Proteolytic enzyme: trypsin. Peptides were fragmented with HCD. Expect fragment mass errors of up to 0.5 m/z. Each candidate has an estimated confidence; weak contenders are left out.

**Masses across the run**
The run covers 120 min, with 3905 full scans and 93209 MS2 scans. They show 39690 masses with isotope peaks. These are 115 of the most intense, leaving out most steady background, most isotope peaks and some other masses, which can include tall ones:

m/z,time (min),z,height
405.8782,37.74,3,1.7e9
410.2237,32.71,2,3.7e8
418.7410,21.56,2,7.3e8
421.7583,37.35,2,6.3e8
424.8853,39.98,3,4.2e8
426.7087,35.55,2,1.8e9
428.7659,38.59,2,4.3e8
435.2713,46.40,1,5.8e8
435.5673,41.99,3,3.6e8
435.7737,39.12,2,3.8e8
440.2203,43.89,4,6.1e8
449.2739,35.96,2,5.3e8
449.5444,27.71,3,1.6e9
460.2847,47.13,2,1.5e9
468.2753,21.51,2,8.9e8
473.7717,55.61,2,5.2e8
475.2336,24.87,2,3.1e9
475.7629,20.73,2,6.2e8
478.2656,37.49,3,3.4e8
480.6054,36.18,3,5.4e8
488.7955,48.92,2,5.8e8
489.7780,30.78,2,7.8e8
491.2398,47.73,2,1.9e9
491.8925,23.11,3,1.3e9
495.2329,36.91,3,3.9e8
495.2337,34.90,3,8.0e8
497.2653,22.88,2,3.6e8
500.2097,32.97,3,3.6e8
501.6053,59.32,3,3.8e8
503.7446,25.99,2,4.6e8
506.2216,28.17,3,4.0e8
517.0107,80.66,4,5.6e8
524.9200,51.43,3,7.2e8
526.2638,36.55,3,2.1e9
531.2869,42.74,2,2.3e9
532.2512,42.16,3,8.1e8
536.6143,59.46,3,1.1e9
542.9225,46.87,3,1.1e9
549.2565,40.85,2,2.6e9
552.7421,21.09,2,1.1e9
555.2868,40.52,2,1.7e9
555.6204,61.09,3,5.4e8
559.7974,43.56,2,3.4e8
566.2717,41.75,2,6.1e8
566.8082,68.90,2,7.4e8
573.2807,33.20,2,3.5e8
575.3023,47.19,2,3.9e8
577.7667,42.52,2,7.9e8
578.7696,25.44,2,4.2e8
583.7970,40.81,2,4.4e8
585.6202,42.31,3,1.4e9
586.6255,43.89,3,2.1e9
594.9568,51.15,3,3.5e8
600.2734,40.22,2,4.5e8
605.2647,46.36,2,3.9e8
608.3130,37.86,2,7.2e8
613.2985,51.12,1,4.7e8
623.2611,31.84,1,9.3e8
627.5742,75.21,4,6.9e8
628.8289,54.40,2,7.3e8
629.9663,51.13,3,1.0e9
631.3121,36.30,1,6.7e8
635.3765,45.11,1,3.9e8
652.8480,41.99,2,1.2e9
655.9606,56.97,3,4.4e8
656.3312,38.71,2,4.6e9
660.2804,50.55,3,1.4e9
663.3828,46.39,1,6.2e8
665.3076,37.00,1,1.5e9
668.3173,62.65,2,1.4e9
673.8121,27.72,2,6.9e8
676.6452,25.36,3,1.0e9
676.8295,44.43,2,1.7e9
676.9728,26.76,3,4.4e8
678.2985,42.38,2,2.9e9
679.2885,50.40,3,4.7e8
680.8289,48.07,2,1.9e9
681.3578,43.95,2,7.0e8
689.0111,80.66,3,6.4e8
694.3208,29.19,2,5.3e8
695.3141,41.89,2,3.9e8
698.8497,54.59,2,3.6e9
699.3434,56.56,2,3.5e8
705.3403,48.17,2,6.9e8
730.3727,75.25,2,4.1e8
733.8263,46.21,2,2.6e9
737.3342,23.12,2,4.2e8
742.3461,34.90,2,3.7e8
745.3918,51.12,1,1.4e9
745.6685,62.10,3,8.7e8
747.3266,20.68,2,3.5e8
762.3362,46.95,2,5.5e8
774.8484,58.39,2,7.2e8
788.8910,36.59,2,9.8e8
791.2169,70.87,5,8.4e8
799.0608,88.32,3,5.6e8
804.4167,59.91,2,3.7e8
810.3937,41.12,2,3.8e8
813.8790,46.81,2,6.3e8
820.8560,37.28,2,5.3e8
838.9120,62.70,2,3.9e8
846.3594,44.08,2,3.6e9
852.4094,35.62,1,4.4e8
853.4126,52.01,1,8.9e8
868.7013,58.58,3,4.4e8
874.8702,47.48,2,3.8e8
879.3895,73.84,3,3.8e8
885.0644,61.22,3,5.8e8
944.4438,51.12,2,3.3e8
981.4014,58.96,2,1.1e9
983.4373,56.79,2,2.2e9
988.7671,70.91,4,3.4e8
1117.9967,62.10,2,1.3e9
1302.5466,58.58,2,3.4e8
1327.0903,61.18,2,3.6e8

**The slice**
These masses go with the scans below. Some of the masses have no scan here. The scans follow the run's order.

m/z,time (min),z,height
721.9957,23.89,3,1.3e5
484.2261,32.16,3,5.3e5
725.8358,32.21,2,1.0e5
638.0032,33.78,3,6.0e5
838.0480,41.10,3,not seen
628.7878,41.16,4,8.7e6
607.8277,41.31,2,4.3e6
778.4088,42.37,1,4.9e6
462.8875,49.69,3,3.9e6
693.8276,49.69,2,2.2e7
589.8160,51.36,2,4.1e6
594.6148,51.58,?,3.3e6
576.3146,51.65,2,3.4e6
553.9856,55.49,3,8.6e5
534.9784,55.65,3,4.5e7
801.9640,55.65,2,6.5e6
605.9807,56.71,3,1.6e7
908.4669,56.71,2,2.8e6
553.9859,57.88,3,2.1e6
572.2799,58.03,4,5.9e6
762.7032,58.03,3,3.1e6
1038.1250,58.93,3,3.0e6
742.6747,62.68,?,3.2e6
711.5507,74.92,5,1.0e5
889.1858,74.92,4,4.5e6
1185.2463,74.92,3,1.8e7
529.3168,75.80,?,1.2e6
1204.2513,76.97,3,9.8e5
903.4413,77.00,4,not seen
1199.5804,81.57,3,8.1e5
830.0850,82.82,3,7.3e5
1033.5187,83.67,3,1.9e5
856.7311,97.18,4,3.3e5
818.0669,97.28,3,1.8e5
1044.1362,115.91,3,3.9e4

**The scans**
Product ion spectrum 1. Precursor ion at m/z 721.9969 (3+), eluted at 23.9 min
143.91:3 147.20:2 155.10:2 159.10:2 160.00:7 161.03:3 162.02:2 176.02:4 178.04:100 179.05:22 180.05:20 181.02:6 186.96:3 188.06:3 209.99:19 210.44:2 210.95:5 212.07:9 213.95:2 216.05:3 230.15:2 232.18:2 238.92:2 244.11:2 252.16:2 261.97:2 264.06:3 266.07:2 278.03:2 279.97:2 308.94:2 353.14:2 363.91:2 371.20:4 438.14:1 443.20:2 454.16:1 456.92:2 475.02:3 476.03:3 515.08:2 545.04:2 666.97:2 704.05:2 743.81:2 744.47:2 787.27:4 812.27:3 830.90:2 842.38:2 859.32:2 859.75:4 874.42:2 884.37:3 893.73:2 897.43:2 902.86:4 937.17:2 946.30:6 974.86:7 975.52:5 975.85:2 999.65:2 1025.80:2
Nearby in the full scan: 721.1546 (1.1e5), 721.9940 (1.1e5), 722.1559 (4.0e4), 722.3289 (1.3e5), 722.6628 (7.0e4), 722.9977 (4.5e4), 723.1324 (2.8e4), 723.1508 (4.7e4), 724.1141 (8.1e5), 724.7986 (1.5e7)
Match: NTGSSGSSSFRPDSSGHGGNIR [90%]
Fragment assignments:
* 974.86 = y20++
* 902.86 = y18++
* 216.05 = b2+
* 999.65 = y10+
* 830.90 = y16++
* 859.32 = y17++
* 230.15 = y4++

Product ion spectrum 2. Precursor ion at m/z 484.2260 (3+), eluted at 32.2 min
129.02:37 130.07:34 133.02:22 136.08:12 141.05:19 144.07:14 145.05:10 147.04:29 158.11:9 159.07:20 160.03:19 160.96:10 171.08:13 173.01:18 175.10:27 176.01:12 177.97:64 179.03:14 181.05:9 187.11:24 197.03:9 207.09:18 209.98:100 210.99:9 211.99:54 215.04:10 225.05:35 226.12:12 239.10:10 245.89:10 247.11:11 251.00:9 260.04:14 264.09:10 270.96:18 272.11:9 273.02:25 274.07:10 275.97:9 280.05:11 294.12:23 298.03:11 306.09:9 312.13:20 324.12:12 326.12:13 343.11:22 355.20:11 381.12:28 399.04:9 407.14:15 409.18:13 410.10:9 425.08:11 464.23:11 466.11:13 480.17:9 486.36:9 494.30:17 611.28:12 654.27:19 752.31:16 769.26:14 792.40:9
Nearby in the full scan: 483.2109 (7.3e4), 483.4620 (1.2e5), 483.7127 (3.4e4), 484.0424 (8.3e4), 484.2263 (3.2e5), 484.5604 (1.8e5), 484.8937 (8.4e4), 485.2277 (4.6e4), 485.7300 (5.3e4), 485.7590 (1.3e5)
Match: VSHTQEDC(cam)LSFK [99%]
Fragment assignments:
* 129.02 = y1-H2O+
* 147.04 = y1+
* 381.12 = y3+
* 187.11 = b2+
* 294.12 = y2+
* 159.07 = a2+
* 654.27 = y5+
* 494.30 = y4+
* 407.14 = b4-H2O+
* 769.26 = y6+
* 324.12 = b3+
* 425.08 = b4+
* 399.04 = b7++
* 306.09 = b3-H2O+

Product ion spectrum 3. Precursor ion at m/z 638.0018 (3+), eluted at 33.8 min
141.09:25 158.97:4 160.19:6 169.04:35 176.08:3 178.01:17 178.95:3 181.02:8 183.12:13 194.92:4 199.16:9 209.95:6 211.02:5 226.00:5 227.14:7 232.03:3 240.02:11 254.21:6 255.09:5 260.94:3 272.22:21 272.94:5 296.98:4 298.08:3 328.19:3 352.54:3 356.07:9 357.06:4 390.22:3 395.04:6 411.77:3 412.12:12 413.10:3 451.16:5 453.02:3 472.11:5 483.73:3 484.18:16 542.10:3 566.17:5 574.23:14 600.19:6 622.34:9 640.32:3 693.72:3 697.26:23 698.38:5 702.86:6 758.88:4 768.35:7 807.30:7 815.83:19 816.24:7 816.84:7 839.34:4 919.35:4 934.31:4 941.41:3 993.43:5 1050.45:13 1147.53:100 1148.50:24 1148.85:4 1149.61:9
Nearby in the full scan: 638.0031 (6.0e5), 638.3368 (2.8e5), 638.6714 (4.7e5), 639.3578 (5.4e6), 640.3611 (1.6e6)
Match: APLPEEKPGPGAAPQAEPR [99%]
Fragment assignments:
* 1147.53 = y12+
* 169.04 = b2+
* 141.09 = a2+
* 1148.50 = y12+ 13C
* 697.26 = y6+
* 272.22 = y2+
* 815.83 = y16++
* 574.23 = y12++
* 1050.45 = y11+
* 768.35 = y7+
* 702.86 = y14++
* 600.19 = y5+
* 993.43 = y10+
* 698.38 = y6+ 13C
* 472.11 = y4+
* 839.34 = y8+
* 919.35 = b9+

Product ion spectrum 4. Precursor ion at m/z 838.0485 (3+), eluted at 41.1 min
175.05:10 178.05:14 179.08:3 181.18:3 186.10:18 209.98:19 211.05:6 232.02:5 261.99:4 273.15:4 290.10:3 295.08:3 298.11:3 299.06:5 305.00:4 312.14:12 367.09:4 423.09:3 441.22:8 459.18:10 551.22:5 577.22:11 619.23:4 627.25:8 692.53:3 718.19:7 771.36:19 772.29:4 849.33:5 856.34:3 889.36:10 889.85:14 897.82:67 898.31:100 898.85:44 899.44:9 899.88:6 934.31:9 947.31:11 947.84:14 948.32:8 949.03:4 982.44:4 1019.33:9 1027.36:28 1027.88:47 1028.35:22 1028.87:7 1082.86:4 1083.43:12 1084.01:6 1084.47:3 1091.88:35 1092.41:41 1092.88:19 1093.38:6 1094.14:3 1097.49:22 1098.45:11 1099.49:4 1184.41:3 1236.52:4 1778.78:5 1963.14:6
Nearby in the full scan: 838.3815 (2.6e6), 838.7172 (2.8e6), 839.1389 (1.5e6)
Match: GSGKEC(cam)VPNSNERYYGYTGAFR [99%]
Fragment assignments:
* 898.31 = y15++
* 1027.88 = y17++
* 1092.41 = y18++
* 1097.49 = y9+
* 771.36 = y7+
* 947.84 = y16++
* 312.14 = b4-H2O+
* 1098.45 = y9+ 13C
* 175.05 = y1+
* 889.36 = y15-NH3++ or y15-H2O++
* 459.18 = b5+
* 934.31 = y8+
* 627.25 = y10++
* 441.22 = b5-H2O+
* 718.19 = b7+
* 551.22 = y5+
* 849.33 = y14++
* 772.29 = y7+ 13C
* 619.23 = b6+
* 1082.86 = y18-H2O++
* 1236.52 = y10-NH3+
* 1184.41 = y20++

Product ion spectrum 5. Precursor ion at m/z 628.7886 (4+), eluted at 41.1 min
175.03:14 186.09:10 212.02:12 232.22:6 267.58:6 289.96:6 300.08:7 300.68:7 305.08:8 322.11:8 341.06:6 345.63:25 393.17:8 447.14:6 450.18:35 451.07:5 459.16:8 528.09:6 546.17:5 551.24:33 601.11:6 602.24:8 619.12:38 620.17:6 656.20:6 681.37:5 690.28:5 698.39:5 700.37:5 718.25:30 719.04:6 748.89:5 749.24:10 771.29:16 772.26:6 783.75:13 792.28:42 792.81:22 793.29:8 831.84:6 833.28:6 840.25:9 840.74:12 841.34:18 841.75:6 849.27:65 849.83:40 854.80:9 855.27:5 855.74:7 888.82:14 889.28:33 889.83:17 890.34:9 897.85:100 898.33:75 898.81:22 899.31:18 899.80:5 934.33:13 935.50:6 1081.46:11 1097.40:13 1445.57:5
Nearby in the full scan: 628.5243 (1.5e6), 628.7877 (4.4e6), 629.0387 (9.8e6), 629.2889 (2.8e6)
The same neutral mass as scan 4, at another charge and at about the same time. Recurring here: that scan's b7+, y1+, y5+, y7+, y8+, y9+, y14++ and y15++.
Match: GSGKEC(cam)VPNSNERYYGYTGAFR [99%]
Fragment assignments:
* 897.85 = y15++
* 849.27 = y14++
* 792.28 = y13++
* 619.12 = b6+
* 450.18 = y4+
* 551.24 = y5+
* 718.25 = b7+
* 771.29 = y7+
* 888.82 = y15-H2O++
* 175.03 = y1+
* 1097.40 = y9+
* 783.75 = y13-NH3++ or y13-H2O++
* 934.33 = y8+
* 749.24 = y12++
* 840.25 = y14-H2O++
* 305.08 = y2-NH3+
* 602.24 = b6-NH3+
* 393.17 = y3+
* 459.16 = b5+
* 322.11 = y2+
* 620.17 = b6+ 13C
* 772.26 = y7+ 13C
* 935.50 = y8+ 13C
* 601.11 = b6-H2O+
* 690.28 = a7+
* 451.07 = y4+ 13C

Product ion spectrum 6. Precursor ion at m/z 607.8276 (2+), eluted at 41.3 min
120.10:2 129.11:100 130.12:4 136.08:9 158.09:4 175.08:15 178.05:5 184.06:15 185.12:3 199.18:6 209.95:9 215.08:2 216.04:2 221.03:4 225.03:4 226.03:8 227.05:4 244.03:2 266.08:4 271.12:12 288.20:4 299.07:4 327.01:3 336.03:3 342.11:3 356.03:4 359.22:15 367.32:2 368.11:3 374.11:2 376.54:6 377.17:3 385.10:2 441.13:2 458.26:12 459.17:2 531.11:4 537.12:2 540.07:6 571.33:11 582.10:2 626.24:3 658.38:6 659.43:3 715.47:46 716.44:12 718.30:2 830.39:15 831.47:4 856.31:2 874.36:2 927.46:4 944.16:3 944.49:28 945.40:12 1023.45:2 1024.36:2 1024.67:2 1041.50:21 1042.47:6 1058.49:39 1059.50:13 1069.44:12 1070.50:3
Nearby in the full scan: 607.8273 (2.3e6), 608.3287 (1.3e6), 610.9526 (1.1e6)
Match: (cam)-VNNDGSLVALR [85%]; or another sequence or form [15%]
Fragment assignments:
* 129.11 = a1+
* 715.47 = y7+
* 1058.49 = y10+
* 944.49 = y9+
* 1041.50 = y10-NH3+
* 359.22 = y3+
* 830.39 = y8+
* 175.08 = y1+
* 1059.50 = y10+ 13C
* 945.40 = y9+ 13C
* 458.26 = y4+
* 716.44 = y7+ 13C
* 271.12 = b2+
* 571.33 = y5+
* 1042.47 = y10-NH3+ 13C
* 658.38 = y6+
* 540.07 = b5-NH3+
* 288.20 = y2+
* 831.47 = y8+ 13C
* 158.09 = y1-NH3+
* 659.43 = y6+ 13C
* 368.11 = b3-NH3+
* 342.11 = y3-NH3+
* 626.24 = b6-H2O+
* 856.31 = b8+
* 385.10 = b3+
* 1023.45 = b10-NH3+
* 459.17 = y4+ 13C

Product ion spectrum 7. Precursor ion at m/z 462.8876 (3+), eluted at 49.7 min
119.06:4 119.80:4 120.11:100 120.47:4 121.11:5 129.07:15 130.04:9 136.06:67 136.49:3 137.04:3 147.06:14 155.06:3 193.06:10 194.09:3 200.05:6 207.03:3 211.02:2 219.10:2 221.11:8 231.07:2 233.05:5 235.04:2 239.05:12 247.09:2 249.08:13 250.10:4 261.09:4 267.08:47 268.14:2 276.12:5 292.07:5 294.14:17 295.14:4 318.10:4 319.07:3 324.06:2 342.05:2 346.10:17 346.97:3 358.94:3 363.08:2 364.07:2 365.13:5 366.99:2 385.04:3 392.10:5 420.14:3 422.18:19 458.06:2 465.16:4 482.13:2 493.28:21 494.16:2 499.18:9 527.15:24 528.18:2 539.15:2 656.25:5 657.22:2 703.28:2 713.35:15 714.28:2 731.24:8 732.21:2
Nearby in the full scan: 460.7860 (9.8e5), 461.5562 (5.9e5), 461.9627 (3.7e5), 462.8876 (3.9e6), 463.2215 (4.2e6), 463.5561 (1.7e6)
Match: HEPYFGYAGAFK [99%]
Fragment assignments:
* 120.11 = immonium F
* 136.06 = immonium Y
* 267.08 = b2+
* 527.15 = b4+
* 493.28 = y5+
* 422.18 = y4+
* 294.14 = y2+
* 346.10 = b3-H2O+
* 129.07 = y1-H2O+
* 713.35 = y7+
* 147.06 = y1+
* 249.08 = b2-H2O+
* 239.05 = a2+
* 499.18 = a4+
* 731.24 = b6+
* 365.13 = y3+
* 276.12 = y2-H2O+
* 714.28 = y7+ 13C
* 494.16 = y5+ 13C
* 732.21 = b6+ 13C
* 528.18 = b4+ 13C

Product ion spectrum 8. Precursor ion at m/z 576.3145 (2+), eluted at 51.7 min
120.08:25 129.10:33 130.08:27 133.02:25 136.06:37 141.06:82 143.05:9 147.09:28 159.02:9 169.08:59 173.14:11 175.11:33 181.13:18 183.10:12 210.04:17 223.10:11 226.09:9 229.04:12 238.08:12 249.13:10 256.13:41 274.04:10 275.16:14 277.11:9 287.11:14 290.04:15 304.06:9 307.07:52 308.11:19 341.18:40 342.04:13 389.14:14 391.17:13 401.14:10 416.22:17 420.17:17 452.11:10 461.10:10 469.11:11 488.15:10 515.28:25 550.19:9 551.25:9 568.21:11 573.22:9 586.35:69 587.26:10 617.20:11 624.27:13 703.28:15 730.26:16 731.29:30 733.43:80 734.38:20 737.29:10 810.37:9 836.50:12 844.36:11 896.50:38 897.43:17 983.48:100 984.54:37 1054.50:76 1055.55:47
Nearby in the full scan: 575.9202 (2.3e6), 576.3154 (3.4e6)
Match: PASYFAVAVAR [99%]
Fragment assignments:
* 983.48 = y9+
* 141.06 = a2+
* 733.43 = y7+
* 1054.50 = y10+
* 586.35 = y6+
* 169.08 = b2+
* 1055.55 = y10+ 13C
* 256.13 = b3+
* 896.50 = y8+
* 136.06 = immonium Y
* 984.54 = y9+ 13C
* 175.11 = y1+
* 515.28 = y5+
* 120.08 = immonium F
* 734.38 = y7+ 13C
* 416.22 = y4+
* 897.43 = y8+ 13C
* 391.17 = a4+
* 238.08 = b3-H2O+
* 401.14 = b4-H2O+
* 587.26 = y6+ 13C

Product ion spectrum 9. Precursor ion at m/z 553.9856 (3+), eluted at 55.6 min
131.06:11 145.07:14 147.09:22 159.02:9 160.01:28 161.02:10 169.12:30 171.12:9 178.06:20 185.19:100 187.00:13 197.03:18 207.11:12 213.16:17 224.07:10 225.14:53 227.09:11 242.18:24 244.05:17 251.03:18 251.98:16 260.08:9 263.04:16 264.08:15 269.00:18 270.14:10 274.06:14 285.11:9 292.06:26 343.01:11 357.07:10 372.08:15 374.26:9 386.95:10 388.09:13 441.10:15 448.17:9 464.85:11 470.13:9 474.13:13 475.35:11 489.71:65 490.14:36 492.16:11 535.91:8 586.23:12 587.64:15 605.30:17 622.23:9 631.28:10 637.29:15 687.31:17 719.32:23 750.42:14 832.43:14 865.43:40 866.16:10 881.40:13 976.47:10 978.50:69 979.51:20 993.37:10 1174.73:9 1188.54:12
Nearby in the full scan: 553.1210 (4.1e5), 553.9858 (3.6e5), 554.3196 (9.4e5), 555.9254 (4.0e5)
Match: VLGESPVPH(cam)TVLNLK [75%]; or another sequence or form [25%]
Fragment assignments:
* 185.19 = a2+
* 978.50 = y8+
* 489.71 = y8++
* 242.18 = a3+ or y2-H2O+
* 147.09 = y1+
* 979.51 = y8+ 13C
* 687.31 = y6+
* 213.16 = b2+
* 587.64 = b11++ or y10++
* 441.10 = y7++
* 881.40 = y7+
* 586.23 = y5+
* 631.28 = y11++
* 374.26 = y3+
* 1174.73 = y10+
* 260.08 = y2+

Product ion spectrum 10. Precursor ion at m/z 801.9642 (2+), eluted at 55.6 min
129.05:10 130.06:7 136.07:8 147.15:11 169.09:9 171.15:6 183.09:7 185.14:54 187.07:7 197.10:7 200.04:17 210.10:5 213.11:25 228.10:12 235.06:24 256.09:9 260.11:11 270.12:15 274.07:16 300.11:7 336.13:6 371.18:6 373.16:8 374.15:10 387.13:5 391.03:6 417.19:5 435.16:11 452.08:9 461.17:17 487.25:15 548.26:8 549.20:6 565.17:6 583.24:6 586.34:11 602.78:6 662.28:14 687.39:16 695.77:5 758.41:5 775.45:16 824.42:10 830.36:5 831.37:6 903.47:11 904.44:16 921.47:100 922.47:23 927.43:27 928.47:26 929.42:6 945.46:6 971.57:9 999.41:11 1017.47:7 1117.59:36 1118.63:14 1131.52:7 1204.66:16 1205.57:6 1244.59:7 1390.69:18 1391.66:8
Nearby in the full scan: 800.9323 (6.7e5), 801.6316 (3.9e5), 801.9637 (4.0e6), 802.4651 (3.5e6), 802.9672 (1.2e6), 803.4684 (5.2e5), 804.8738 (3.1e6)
Match: VLGESPVPHTVLNLK [99%]
Fragment assignments:
* 921.47 = y8+
* 185.14 = a2+
* 1117.59 = y10+
* 213.11 = b2+
* 922.47 = y8+ 13C
* 1390.69 = y13+
* 461.17 = y8++
* 687.39 = y6+
* 1204.66 = y11+
* 904.44 = y8-NH3+
* 487.25 = y4+
* 270.12 = b3+
* 1118.63 = y10+ 13C
* 147.15 = y1+
* 999.41 = b10-H2O+
* 260.11 = y2+
* 586.34 = y5+
* 903.47 = y8-H2O+
* 374.15 = y3+
* 129.05 = y1-H2O+
* 824.42 = y7+
* 1391.66 = y13+ 13C
* 1017.47 = b10+
* 371.18 = a4+
* 1205.57 = y11+ 13C
* 602.78 = y11++
* 565.17 = b6-H2O+
* 583.24 = b6+
* 695.77 = y13++

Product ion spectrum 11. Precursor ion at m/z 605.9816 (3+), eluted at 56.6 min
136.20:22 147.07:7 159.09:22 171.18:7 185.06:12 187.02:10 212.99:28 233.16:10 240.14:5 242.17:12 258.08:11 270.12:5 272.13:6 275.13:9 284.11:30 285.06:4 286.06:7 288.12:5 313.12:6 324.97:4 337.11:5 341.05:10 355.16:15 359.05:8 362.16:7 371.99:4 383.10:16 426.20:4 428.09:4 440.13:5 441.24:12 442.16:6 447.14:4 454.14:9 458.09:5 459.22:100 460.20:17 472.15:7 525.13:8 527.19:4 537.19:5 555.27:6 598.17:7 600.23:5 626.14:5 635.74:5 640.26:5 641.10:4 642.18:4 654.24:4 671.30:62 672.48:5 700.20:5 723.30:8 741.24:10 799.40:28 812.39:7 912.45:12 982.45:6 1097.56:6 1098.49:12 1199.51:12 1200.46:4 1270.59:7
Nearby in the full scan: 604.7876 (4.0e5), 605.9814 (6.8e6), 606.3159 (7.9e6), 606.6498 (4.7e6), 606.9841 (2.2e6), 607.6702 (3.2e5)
Match: YPDAVATWLKPDPSQK [99%]
Fragment assignments:
* 459.22 = y4+
* 671.30 = y6+
* 799.40 = y7+
* 159.09 = immonium W
* 460.20 = y4+ 13C
* 1098.49 = y9+
* 441.24 = y4-H2O+
* 912.45 = y8+
* 1199.51 = y10+
* 258.08 = y2-NH3+
* 233.16 = a2+
* 275.13 = y2+
* 359.05 = b3-NH3+
* 362.16 = y3+
* 147.07 = y1+
* 1270.59 = y11+
* 700.20 = b7-H2O+
* 672.48 = y6+ 13C
* 635.74 = y11++
* 654.24 = y6-NH3+
* 447.14 = b4+
* 1200.46 = y10+ 13C

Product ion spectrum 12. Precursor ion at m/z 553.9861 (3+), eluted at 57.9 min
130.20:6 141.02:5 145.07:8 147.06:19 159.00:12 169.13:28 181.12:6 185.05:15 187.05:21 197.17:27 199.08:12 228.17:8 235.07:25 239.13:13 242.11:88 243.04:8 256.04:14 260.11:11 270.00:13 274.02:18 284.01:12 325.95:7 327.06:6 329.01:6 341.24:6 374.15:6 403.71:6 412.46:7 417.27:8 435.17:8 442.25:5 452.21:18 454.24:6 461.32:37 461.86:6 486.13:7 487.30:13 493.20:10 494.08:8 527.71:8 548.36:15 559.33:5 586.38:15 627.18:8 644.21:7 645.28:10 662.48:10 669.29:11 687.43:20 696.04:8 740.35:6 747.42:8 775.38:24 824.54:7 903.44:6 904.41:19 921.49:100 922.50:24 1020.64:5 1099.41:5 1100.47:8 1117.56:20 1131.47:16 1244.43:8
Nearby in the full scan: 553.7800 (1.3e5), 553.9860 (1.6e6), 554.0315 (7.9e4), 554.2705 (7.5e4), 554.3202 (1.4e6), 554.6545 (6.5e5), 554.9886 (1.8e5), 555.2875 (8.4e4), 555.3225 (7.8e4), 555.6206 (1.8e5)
Against scan 10, the neutral mass is about 57.02 Da heavier. Shared peaks include that scan's y4+, y5+, y6+, y7+, y8+, y8++, y10+ and y13++.
Match: (cam)-VLGESPVPHTVLNLK [70%]; or another sequence or form [30%]
Fragment assignments:
* 921.49 = y8+
* 242.11 = a2+ or y2-H2O+
* 461.32 = y8++
* 922.50 = y8+ 13C
* 687.43 = y6+
* 1117.56 = y10+
* 147.06 = y1+
* 452.21 = y8-H2O++
* 586.38 = y5+
* 487.30 = y4+
* 260.11 = y2+
* 669.29 = y6-H2O+
* 696.04 = y13++
* 824.54 = y7+
* 374.15 = y3+
* 403.71 = y7-H2O++
* 559.33 = y10++
* 1020.64 = y9+

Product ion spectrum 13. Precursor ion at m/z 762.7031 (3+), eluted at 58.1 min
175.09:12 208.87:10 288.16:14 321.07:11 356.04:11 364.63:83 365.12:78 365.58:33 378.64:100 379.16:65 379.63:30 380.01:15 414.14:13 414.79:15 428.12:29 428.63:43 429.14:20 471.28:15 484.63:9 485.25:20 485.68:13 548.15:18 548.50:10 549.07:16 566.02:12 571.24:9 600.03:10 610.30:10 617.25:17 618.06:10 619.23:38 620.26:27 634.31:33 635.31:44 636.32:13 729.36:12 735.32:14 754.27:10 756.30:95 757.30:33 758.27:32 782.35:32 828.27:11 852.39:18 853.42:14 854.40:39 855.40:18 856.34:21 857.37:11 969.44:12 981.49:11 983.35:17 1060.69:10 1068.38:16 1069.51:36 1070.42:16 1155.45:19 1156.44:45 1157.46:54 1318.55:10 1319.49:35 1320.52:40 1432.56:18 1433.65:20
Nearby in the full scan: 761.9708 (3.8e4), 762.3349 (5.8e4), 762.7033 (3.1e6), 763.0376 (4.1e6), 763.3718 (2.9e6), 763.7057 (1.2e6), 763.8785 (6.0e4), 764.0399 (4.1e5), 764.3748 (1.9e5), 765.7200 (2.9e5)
Match: FREDAHVLYSSEAFPTNFR [99%]
Fragment assignments:
* 378.64 = b6++
* 756.30 = b6+
* 428.63 = b7++
* 619.23 = b5+
* 757.30 = b6+ 13C
* 634.31 = y5+
* 1155.45 = y10+
* 548.15 = b4+
* 852.39 = y7+
* 617.25 = y5-NH3+
* 1068.38 = y9+
* 175.09 = y1+
* 981.49 = y8+
* 610.30 = b10++
* 1318.55 = y11+
* 484.63 = b8++

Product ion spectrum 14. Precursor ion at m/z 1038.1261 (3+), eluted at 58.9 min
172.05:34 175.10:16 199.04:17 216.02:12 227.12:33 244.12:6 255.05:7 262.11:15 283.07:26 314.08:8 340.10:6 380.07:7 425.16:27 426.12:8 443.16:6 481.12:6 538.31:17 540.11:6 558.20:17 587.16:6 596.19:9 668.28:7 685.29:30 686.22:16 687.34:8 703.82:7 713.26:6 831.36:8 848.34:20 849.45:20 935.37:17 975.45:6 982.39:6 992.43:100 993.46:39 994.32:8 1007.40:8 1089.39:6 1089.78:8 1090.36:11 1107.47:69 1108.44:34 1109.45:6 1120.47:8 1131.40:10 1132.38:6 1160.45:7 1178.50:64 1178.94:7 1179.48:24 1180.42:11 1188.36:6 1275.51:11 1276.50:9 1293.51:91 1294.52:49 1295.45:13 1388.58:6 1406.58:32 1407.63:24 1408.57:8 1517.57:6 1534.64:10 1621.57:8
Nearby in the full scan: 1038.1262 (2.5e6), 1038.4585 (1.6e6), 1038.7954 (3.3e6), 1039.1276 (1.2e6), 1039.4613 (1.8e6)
Match: unknown

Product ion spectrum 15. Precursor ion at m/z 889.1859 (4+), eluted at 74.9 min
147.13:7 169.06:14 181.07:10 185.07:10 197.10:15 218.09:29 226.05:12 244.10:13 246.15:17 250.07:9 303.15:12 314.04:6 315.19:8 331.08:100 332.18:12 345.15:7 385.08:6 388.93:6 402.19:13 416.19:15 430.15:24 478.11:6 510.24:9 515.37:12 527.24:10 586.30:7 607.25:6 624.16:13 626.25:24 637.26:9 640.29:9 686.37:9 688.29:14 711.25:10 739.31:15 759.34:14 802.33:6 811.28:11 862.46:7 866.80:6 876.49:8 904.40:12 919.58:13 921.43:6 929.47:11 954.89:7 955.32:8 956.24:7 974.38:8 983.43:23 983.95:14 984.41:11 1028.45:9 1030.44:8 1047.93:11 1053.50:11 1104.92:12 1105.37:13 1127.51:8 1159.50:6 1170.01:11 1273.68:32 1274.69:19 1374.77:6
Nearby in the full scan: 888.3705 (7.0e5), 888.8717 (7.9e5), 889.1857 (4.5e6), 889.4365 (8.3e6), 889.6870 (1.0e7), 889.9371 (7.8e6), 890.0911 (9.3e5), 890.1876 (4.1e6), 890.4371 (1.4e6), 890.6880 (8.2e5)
Match: C(cam)GLVPVLAENYENEGTGC(cam)TDTPEKGYLAVAVVK [99%]
Fragment assignments:
* 331.08 = b3+
* 1273.68 = y12+
* 218.09 = b2+
* 430.15 = b4+
* 626.25 = b6+
* 983.43 = y19++
* 1274.69 = y12+ 13C
* 246.15 = y2+
* 416.19 = y4+
* 739.31 = b7+
* 402.19 = a4+
* 1105.37 = y21++
* 919.58 = y9+
* 303.15 = a3+
* 904.40 = y17++
* 515.37 = y5+
* 1170.01 = y22++
* 1053.50 = b10+
* 1047.93 = y20++
* 527.24 = b5+
* 637.26 = y18+++ or y12++
* 586.30 = y6+
* 147.13 = y1+
* 862.46 = y8+
* 345.15 = y3+
* 954.89 = y18++
* 921.43 = b9-H2O+
* 1374.77 = y13+

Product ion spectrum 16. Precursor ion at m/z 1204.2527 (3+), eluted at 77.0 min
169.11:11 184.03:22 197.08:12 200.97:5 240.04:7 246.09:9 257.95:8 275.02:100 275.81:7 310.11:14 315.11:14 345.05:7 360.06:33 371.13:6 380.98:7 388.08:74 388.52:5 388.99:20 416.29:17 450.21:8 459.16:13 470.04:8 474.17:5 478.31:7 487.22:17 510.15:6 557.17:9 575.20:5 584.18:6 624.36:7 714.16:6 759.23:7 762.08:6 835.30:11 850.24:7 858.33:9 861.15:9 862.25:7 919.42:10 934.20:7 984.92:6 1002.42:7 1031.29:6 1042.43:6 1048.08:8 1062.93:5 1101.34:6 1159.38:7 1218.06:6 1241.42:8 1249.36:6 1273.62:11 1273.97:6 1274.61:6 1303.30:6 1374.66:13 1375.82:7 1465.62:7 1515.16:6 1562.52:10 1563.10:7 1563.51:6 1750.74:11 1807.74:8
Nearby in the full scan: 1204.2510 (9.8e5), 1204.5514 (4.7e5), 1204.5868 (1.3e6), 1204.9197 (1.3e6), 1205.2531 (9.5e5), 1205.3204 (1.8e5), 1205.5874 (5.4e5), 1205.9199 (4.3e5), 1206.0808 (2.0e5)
Match: (cam)-C(cam)GLVPVLAENYENEGTGC(cam)TDTPEKGYLAVAVVK [35%]; or another sequence or form [65%]
Fragment assignments:
* 275.02 = b2+
* 388.08 = b3+
* 360.06 = a3+
* 416.29 = y4+
* 487.22 = b4+
* 459.16 = a4+
* 1374.66 = y13+
* 1750.74 = y16+
* 1273.62 = y12+ or b11+
* 919.42 = y9+
* 1562.52 = y29++
* 246.09 = y2+
* 1807.74 = y17+
* 1048.08 = y20++
* 1375.82 = y13+ 13C
* 345.05 = y3+
* 1042.43 = y29+++
* 584.18 = b5+
* 1218.06 = b22++

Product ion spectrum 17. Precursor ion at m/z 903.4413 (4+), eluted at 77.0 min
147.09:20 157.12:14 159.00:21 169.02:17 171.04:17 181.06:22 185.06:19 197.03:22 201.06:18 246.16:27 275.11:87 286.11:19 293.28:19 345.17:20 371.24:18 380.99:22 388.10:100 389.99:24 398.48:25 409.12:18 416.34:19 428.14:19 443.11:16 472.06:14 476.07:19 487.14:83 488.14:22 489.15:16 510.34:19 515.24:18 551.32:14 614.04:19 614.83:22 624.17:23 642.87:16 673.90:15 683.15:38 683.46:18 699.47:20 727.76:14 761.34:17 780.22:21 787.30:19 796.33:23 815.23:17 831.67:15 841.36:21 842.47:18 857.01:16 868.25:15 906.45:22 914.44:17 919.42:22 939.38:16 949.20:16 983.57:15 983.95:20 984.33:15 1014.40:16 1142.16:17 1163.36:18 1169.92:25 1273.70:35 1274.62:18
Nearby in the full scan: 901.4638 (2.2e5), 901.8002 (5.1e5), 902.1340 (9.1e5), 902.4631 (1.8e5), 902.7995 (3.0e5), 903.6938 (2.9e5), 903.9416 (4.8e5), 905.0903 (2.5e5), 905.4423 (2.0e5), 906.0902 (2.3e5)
Match: (cam)-C(cam)GLVPVLAENYENEGTGC(cam)TDTPEKGYLAVAVVK [40%]; or another sequence or form [60%]
Fragment assignments:
* 388.10 = b3+
* 275.11 = b2+
* 487.14 = b4+
* 683.15 = b6+
* 1273.70 = y12+
* 246.16 = y2+
* 1169.92 = b21++ or y22++
* 796.33 = b7+
* 919.42 = y9+
* 488.14 = b4+ 13C
* 983.95 = y19++
* 147.09 = y1+
* 699.47 = y7+
* 345.17 = y3+
* 416.34 = y4+
* 515.24 = y5+
* 1274.62 = y12+ 13C
* 939.38 = y26+++

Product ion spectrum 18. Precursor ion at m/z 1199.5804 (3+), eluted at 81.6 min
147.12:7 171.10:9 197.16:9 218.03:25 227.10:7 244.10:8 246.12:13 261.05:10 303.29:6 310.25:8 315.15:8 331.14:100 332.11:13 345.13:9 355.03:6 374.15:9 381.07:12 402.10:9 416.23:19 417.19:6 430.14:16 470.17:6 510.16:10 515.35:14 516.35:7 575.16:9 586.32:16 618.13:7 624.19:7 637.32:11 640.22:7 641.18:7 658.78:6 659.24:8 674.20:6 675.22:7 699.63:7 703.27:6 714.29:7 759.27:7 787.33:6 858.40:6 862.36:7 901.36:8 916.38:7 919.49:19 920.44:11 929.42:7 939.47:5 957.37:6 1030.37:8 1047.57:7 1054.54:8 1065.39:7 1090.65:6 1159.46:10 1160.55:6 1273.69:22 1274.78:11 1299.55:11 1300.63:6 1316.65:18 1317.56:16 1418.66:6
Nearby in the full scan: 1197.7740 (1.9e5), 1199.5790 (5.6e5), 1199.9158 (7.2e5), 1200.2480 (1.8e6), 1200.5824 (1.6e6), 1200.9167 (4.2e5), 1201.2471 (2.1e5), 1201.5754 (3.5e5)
Match: unknown

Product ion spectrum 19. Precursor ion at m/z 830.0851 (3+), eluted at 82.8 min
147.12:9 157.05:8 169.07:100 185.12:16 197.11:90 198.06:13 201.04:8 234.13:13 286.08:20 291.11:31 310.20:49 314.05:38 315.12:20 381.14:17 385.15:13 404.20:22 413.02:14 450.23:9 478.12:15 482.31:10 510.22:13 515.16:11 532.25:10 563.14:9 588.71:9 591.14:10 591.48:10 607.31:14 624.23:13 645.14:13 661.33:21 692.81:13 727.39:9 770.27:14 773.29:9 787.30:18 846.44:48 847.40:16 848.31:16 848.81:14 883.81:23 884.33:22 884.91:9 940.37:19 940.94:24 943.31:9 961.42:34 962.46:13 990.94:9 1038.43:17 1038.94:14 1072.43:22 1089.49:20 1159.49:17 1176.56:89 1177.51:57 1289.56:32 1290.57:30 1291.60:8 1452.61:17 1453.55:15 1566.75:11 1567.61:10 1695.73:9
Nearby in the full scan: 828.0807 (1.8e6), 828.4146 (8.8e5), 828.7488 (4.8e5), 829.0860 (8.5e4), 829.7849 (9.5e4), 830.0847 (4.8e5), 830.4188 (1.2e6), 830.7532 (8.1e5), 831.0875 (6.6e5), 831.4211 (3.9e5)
Match: C(pyrocam)GLVPVLAENYLSQDGKEQLGSK [75%]; or another sequence or form [25%]
Fragment assignments:
* 1176.56 = y11+
* 1177.51 = y11+ 13C
* 846.44 = y8+
* 314.05 = b3+
* 961.42 = y9+
* 1289.56 = y12+
* 291.11 = y3+
* 1290.57 = y12+ 13C
* 940.94 = y17++
* 883.81 = y16++
* 1072.43 = y10-NH3+
* 404.20 = y4+
* 661.33 = y6+
* 1089.49 = y10+
* 286.08 = a3+
* 1159.49 = y11-NH3+
* 1452.61 = y13+
* 1038.43 = y19++
* 847.40 = y8+ 13C
* 1453.55 = y13+ 13C
* 413.02 = b4+
* 848.81 = y15++
* 692.81 = y19+++
* 510.22 = b5+
* 234.13 = y2+
* 385.15 = a4+
* 645.14 = y12++
* 962.46 = y9+ 13C
* 515.16 = y5-NH3+
* 1566.75 = y14+
* 1567.61 = y14+ 13C
* 591.14 = b6-H2O+ or b11-H2O++
* 532.25 = y5+
* 147.12 = y1+
* 1695.73 = y15+
* 588.71 = y11++
* 201.04 = b2+

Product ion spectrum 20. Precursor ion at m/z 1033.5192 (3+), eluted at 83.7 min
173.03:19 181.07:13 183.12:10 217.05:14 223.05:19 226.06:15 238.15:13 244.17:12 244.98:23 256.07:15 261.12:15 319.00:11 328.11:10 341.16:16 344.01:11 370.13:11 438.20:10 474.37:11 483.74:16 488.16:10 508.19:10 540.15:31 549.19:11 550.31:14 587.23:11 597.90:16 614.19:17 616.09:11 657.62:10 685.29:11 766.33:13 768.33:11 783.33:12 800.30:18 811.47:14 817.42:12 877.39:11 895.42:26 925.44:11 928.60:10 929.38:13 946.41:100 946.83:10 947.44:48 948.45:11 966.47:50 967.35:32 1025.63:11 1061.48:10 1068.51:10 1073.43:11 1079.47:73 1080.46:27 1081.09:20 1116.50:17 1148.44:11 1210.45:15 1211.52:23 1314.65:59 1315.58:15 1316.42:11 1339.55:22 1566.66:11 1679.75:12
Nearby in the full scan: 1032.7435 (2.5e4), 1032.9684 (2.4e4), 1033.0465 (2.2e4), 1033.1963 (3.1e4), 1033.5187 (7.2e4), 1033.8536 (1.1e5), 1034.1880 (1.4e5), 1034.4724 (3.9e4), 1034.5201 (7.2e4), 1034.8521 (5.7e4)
Match: HLEGLSEEAIMELNLPTGIPM(cam)VYELDK [30%]; or another sequence or form [70%]
Fragment assignments:
* 1079.47 = b10+
* 966.47 = b9+
* 967.35 = b9+ 13C
* 540.15 = b10++
* 1080.46 = b10+ 13C
* 895.42 = b8+
* 244.98 = y2-NH3+
* 1339.55 = b12+
* 223.05 = a2+
* 483.74 = b9++
* 1210.45 = b11+
* 550.31 = b5+
* 766.33 = y6+ or b7+
* 1679.75 = b15+
* 244.17 = y2-H2O+
* 1073.43 = b20++
* 877.39 = b8-H2O+
* 1566.66 = b14+
* 1061.48 = b10-H2O+

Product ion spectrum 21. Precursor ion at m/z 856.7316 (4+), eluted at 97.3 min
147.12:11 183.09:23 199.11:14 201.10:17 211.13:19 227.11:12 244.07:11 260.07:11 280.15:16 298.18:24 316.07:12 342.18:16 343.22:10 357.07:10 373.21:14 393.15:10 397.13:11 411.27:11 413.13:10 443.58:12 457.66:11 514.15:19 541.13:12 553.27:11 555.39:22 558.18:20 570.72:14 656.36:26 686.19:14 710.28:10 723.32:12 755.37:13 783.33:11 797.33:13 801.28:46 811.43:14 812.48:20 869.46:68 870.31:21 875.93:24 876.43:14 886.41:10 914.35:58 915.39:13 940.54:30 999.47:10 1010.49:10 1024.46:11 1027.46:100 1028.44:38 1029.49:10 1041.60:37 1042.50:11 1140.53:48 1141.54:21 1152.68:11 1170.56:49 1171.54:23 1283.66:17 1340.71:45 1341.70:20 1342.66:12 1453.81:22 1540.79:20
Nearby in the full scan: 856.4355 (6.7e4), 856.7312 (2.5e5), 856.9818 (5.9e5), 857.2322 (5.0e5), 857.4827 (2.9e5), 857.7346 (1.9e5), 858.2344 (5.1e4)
Match: MAAAIPRAASLSPLFPLLFLLSAPQDSSGLHTK via the M+3 peak [35%]; or another sequence or form [65%]
Fragment assignments:
* 914.35 = y17++
* 1140.53 = y11+
* 801.28 = y15++
* 1340.71 = y13+
* 1041.60 = b20++
* 940.54 = b10+
* 555.39 = y5+
* 1453.81 = y14+
* 1141.54 = y11+ 13C
* 1341.70 = y13+ 13C
* 570.72 = y11++ or b12++
* 147.12 = y1+

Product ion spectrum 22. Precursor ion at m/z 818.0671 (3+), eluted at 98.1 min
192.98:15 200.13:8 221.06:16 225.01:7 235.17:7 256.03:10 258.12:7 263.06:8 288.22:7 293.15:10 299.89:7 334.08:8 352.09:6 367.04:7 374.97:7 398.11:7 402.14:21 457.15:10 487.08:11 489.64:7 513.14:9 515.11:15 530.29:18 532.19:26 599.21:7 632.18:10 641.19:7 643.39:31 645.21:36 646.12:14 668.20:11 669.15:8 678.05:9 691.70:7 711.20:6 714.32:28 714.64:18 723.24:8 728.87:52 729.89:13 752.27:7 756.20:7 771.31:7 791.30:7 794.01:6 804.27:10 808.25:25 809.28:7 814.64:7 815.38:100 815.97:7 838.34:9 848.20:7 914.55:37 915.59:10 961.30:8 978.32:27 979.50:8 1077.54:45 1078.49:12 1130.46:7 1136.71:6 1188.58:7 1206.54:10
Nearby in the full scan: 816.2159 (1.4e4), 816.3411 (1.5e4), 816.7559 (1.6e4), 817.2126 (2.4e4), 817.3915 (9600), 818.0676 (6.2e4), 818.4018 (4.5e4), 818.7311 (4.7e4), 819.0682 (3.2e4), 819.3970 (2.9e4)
Match: no peptide assigned

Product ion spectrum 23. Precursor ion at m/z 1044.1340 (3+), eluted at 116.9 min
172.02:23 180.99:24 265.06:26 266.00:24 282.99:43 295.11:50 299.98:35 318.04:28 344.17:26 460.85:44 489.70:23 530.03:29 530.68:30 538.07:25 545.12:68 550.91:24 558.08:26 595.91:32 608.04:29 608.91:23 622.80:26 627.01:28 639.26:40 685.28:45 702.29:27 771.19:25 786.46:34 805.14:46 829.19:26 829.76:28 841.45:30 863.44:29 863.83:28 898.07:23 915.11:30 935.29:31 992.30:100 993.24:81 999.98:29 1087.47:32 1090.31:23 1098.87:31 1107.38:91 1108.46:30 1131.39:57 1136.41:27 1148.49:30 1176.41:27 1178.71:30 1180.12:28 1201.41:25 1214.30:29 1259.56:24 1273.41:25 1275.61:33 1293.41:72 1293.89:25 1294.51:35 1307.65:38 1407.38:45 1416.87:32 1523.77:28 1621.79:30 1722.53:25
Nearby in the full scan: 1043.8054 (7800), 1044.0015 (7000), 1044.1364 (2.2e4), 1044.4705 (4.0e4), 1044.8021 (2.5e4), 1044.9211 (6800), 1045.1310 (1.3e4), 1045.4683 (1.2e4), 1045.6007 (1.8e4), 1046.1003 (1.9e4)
Match: NGQPESEDKYGTTTSQLDADGSYFLYSR via the M+1 peak [80%]; or NGQPESEDKYGTTTSQ(deam)LDADGSYFLYSR [5%]; or another sequence or form [15%]
Fragment assignments, assuming the first:
* 992.30 = y8+
* 1107.38 = y9+
* 993.24 = y8+ 13C
* 1293.41 = y11+
* 1407.38 = b13+
* 685.28 = y5+
* 282.99 = b3-NH3+
* 299.98 = b3+
* 935.29 = y7+
* 1108.46 = y9+ 13C
* 829.19 = a8+
* 538.07 = y4+
* 1722.53 = y15+
* 1293.89 = y23-NH3++ or y23-H2O++
* 1259.56 = y22++
* 1090.31 = y9-NH3+
* 172.02 = b2+

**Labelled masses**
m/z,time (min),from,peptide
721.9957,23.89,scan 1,NTGSSGSSSFRPDSSGHGGNIR
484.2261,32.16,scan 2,VSHTQEDC(cam)LSFK
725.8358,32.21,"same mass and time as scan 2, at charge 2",VSHTQEDC(cam)LSFK
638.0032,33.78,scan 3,APLPEEKPGPGAAPQAEPR
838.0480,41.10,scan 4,GSGKEC(cam)VPNSNERYYGYTGAFR
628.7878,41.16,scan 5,GSGKEC(cam)VPNSNERYYGYTGAFR
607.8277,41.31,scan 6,(cam)-VNNDGSLVALR
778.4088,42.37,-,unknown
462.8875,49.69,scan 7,HEPYFGYAGAFK
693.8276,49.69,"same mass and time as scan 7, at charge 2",HEPYFGYAGAFK
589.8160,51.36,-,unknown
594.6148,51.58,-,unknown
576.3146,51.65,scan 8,PASYFAVAVAR
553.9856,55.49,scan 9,VLGESPVPH(cam)TVLNLK (uncertain)
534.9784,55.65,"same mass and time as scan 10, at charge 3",VLGESPVPHTVLNLK
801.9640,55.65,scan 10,VLGESPVPHTVLNLK
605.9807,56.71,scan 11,YPDAVATWLKPDPSQK
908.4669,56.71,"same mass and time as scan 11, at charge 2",YPDAVATWLKPDPSQK
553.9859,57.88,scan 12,(cam)-VLGESPVPHTVLNLK (uncertain)
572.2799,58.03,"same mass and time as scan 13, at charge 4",FREDAHVLYSSEAFPTNFR
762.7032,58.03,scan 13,FREDAHVLYSSEAFPTNFR
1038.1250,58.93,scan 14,unknown
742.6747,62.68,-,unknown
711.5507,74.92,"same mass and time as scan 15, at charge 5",C(cam)GLVPVLAENYENEGTGC(cam)TDTPEKGYLAVAVVK
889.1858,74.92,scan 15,C(cam)GLVPVLAENYENEGTGC(cam)TDTPEKGYLAVAVVK
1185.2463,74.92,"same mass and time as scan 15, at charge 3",C(cam)GLVPVLAENYENEGTGC(cam)TDTPEKGYLAVAVVK
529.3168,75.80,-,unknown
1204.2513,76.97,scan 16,(cam)-C(cam)GLVPVLAENYENEGTGC(cam)TDTPEKGYLAVAVVK (only a guess)
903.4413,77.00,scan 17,(cam)-C(cam)GLVPVLAENYENEGTGC(cam)TDTPEKGYLAVAVVK (only a guess)
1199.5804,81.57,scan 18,unknown
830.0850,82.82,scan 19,C(pyrocam)GLVPVLAENYLSQDGKEQLGSK (uncertain)
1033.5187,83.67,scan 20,HLEGLSEEAIMELNLPTGIPM(cam)VYELDK (only a guess)
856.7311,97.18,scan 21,MAAAIPRAASLSPLFPLLFLLSAPQDSSGLHTK via the M+3 peak (only a guess)
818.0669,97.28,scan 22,unknown
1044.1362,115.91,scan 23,NGQPESEDKYGTTTSQLDADGSYFLYSR via the M+1 peak (modification uncertain)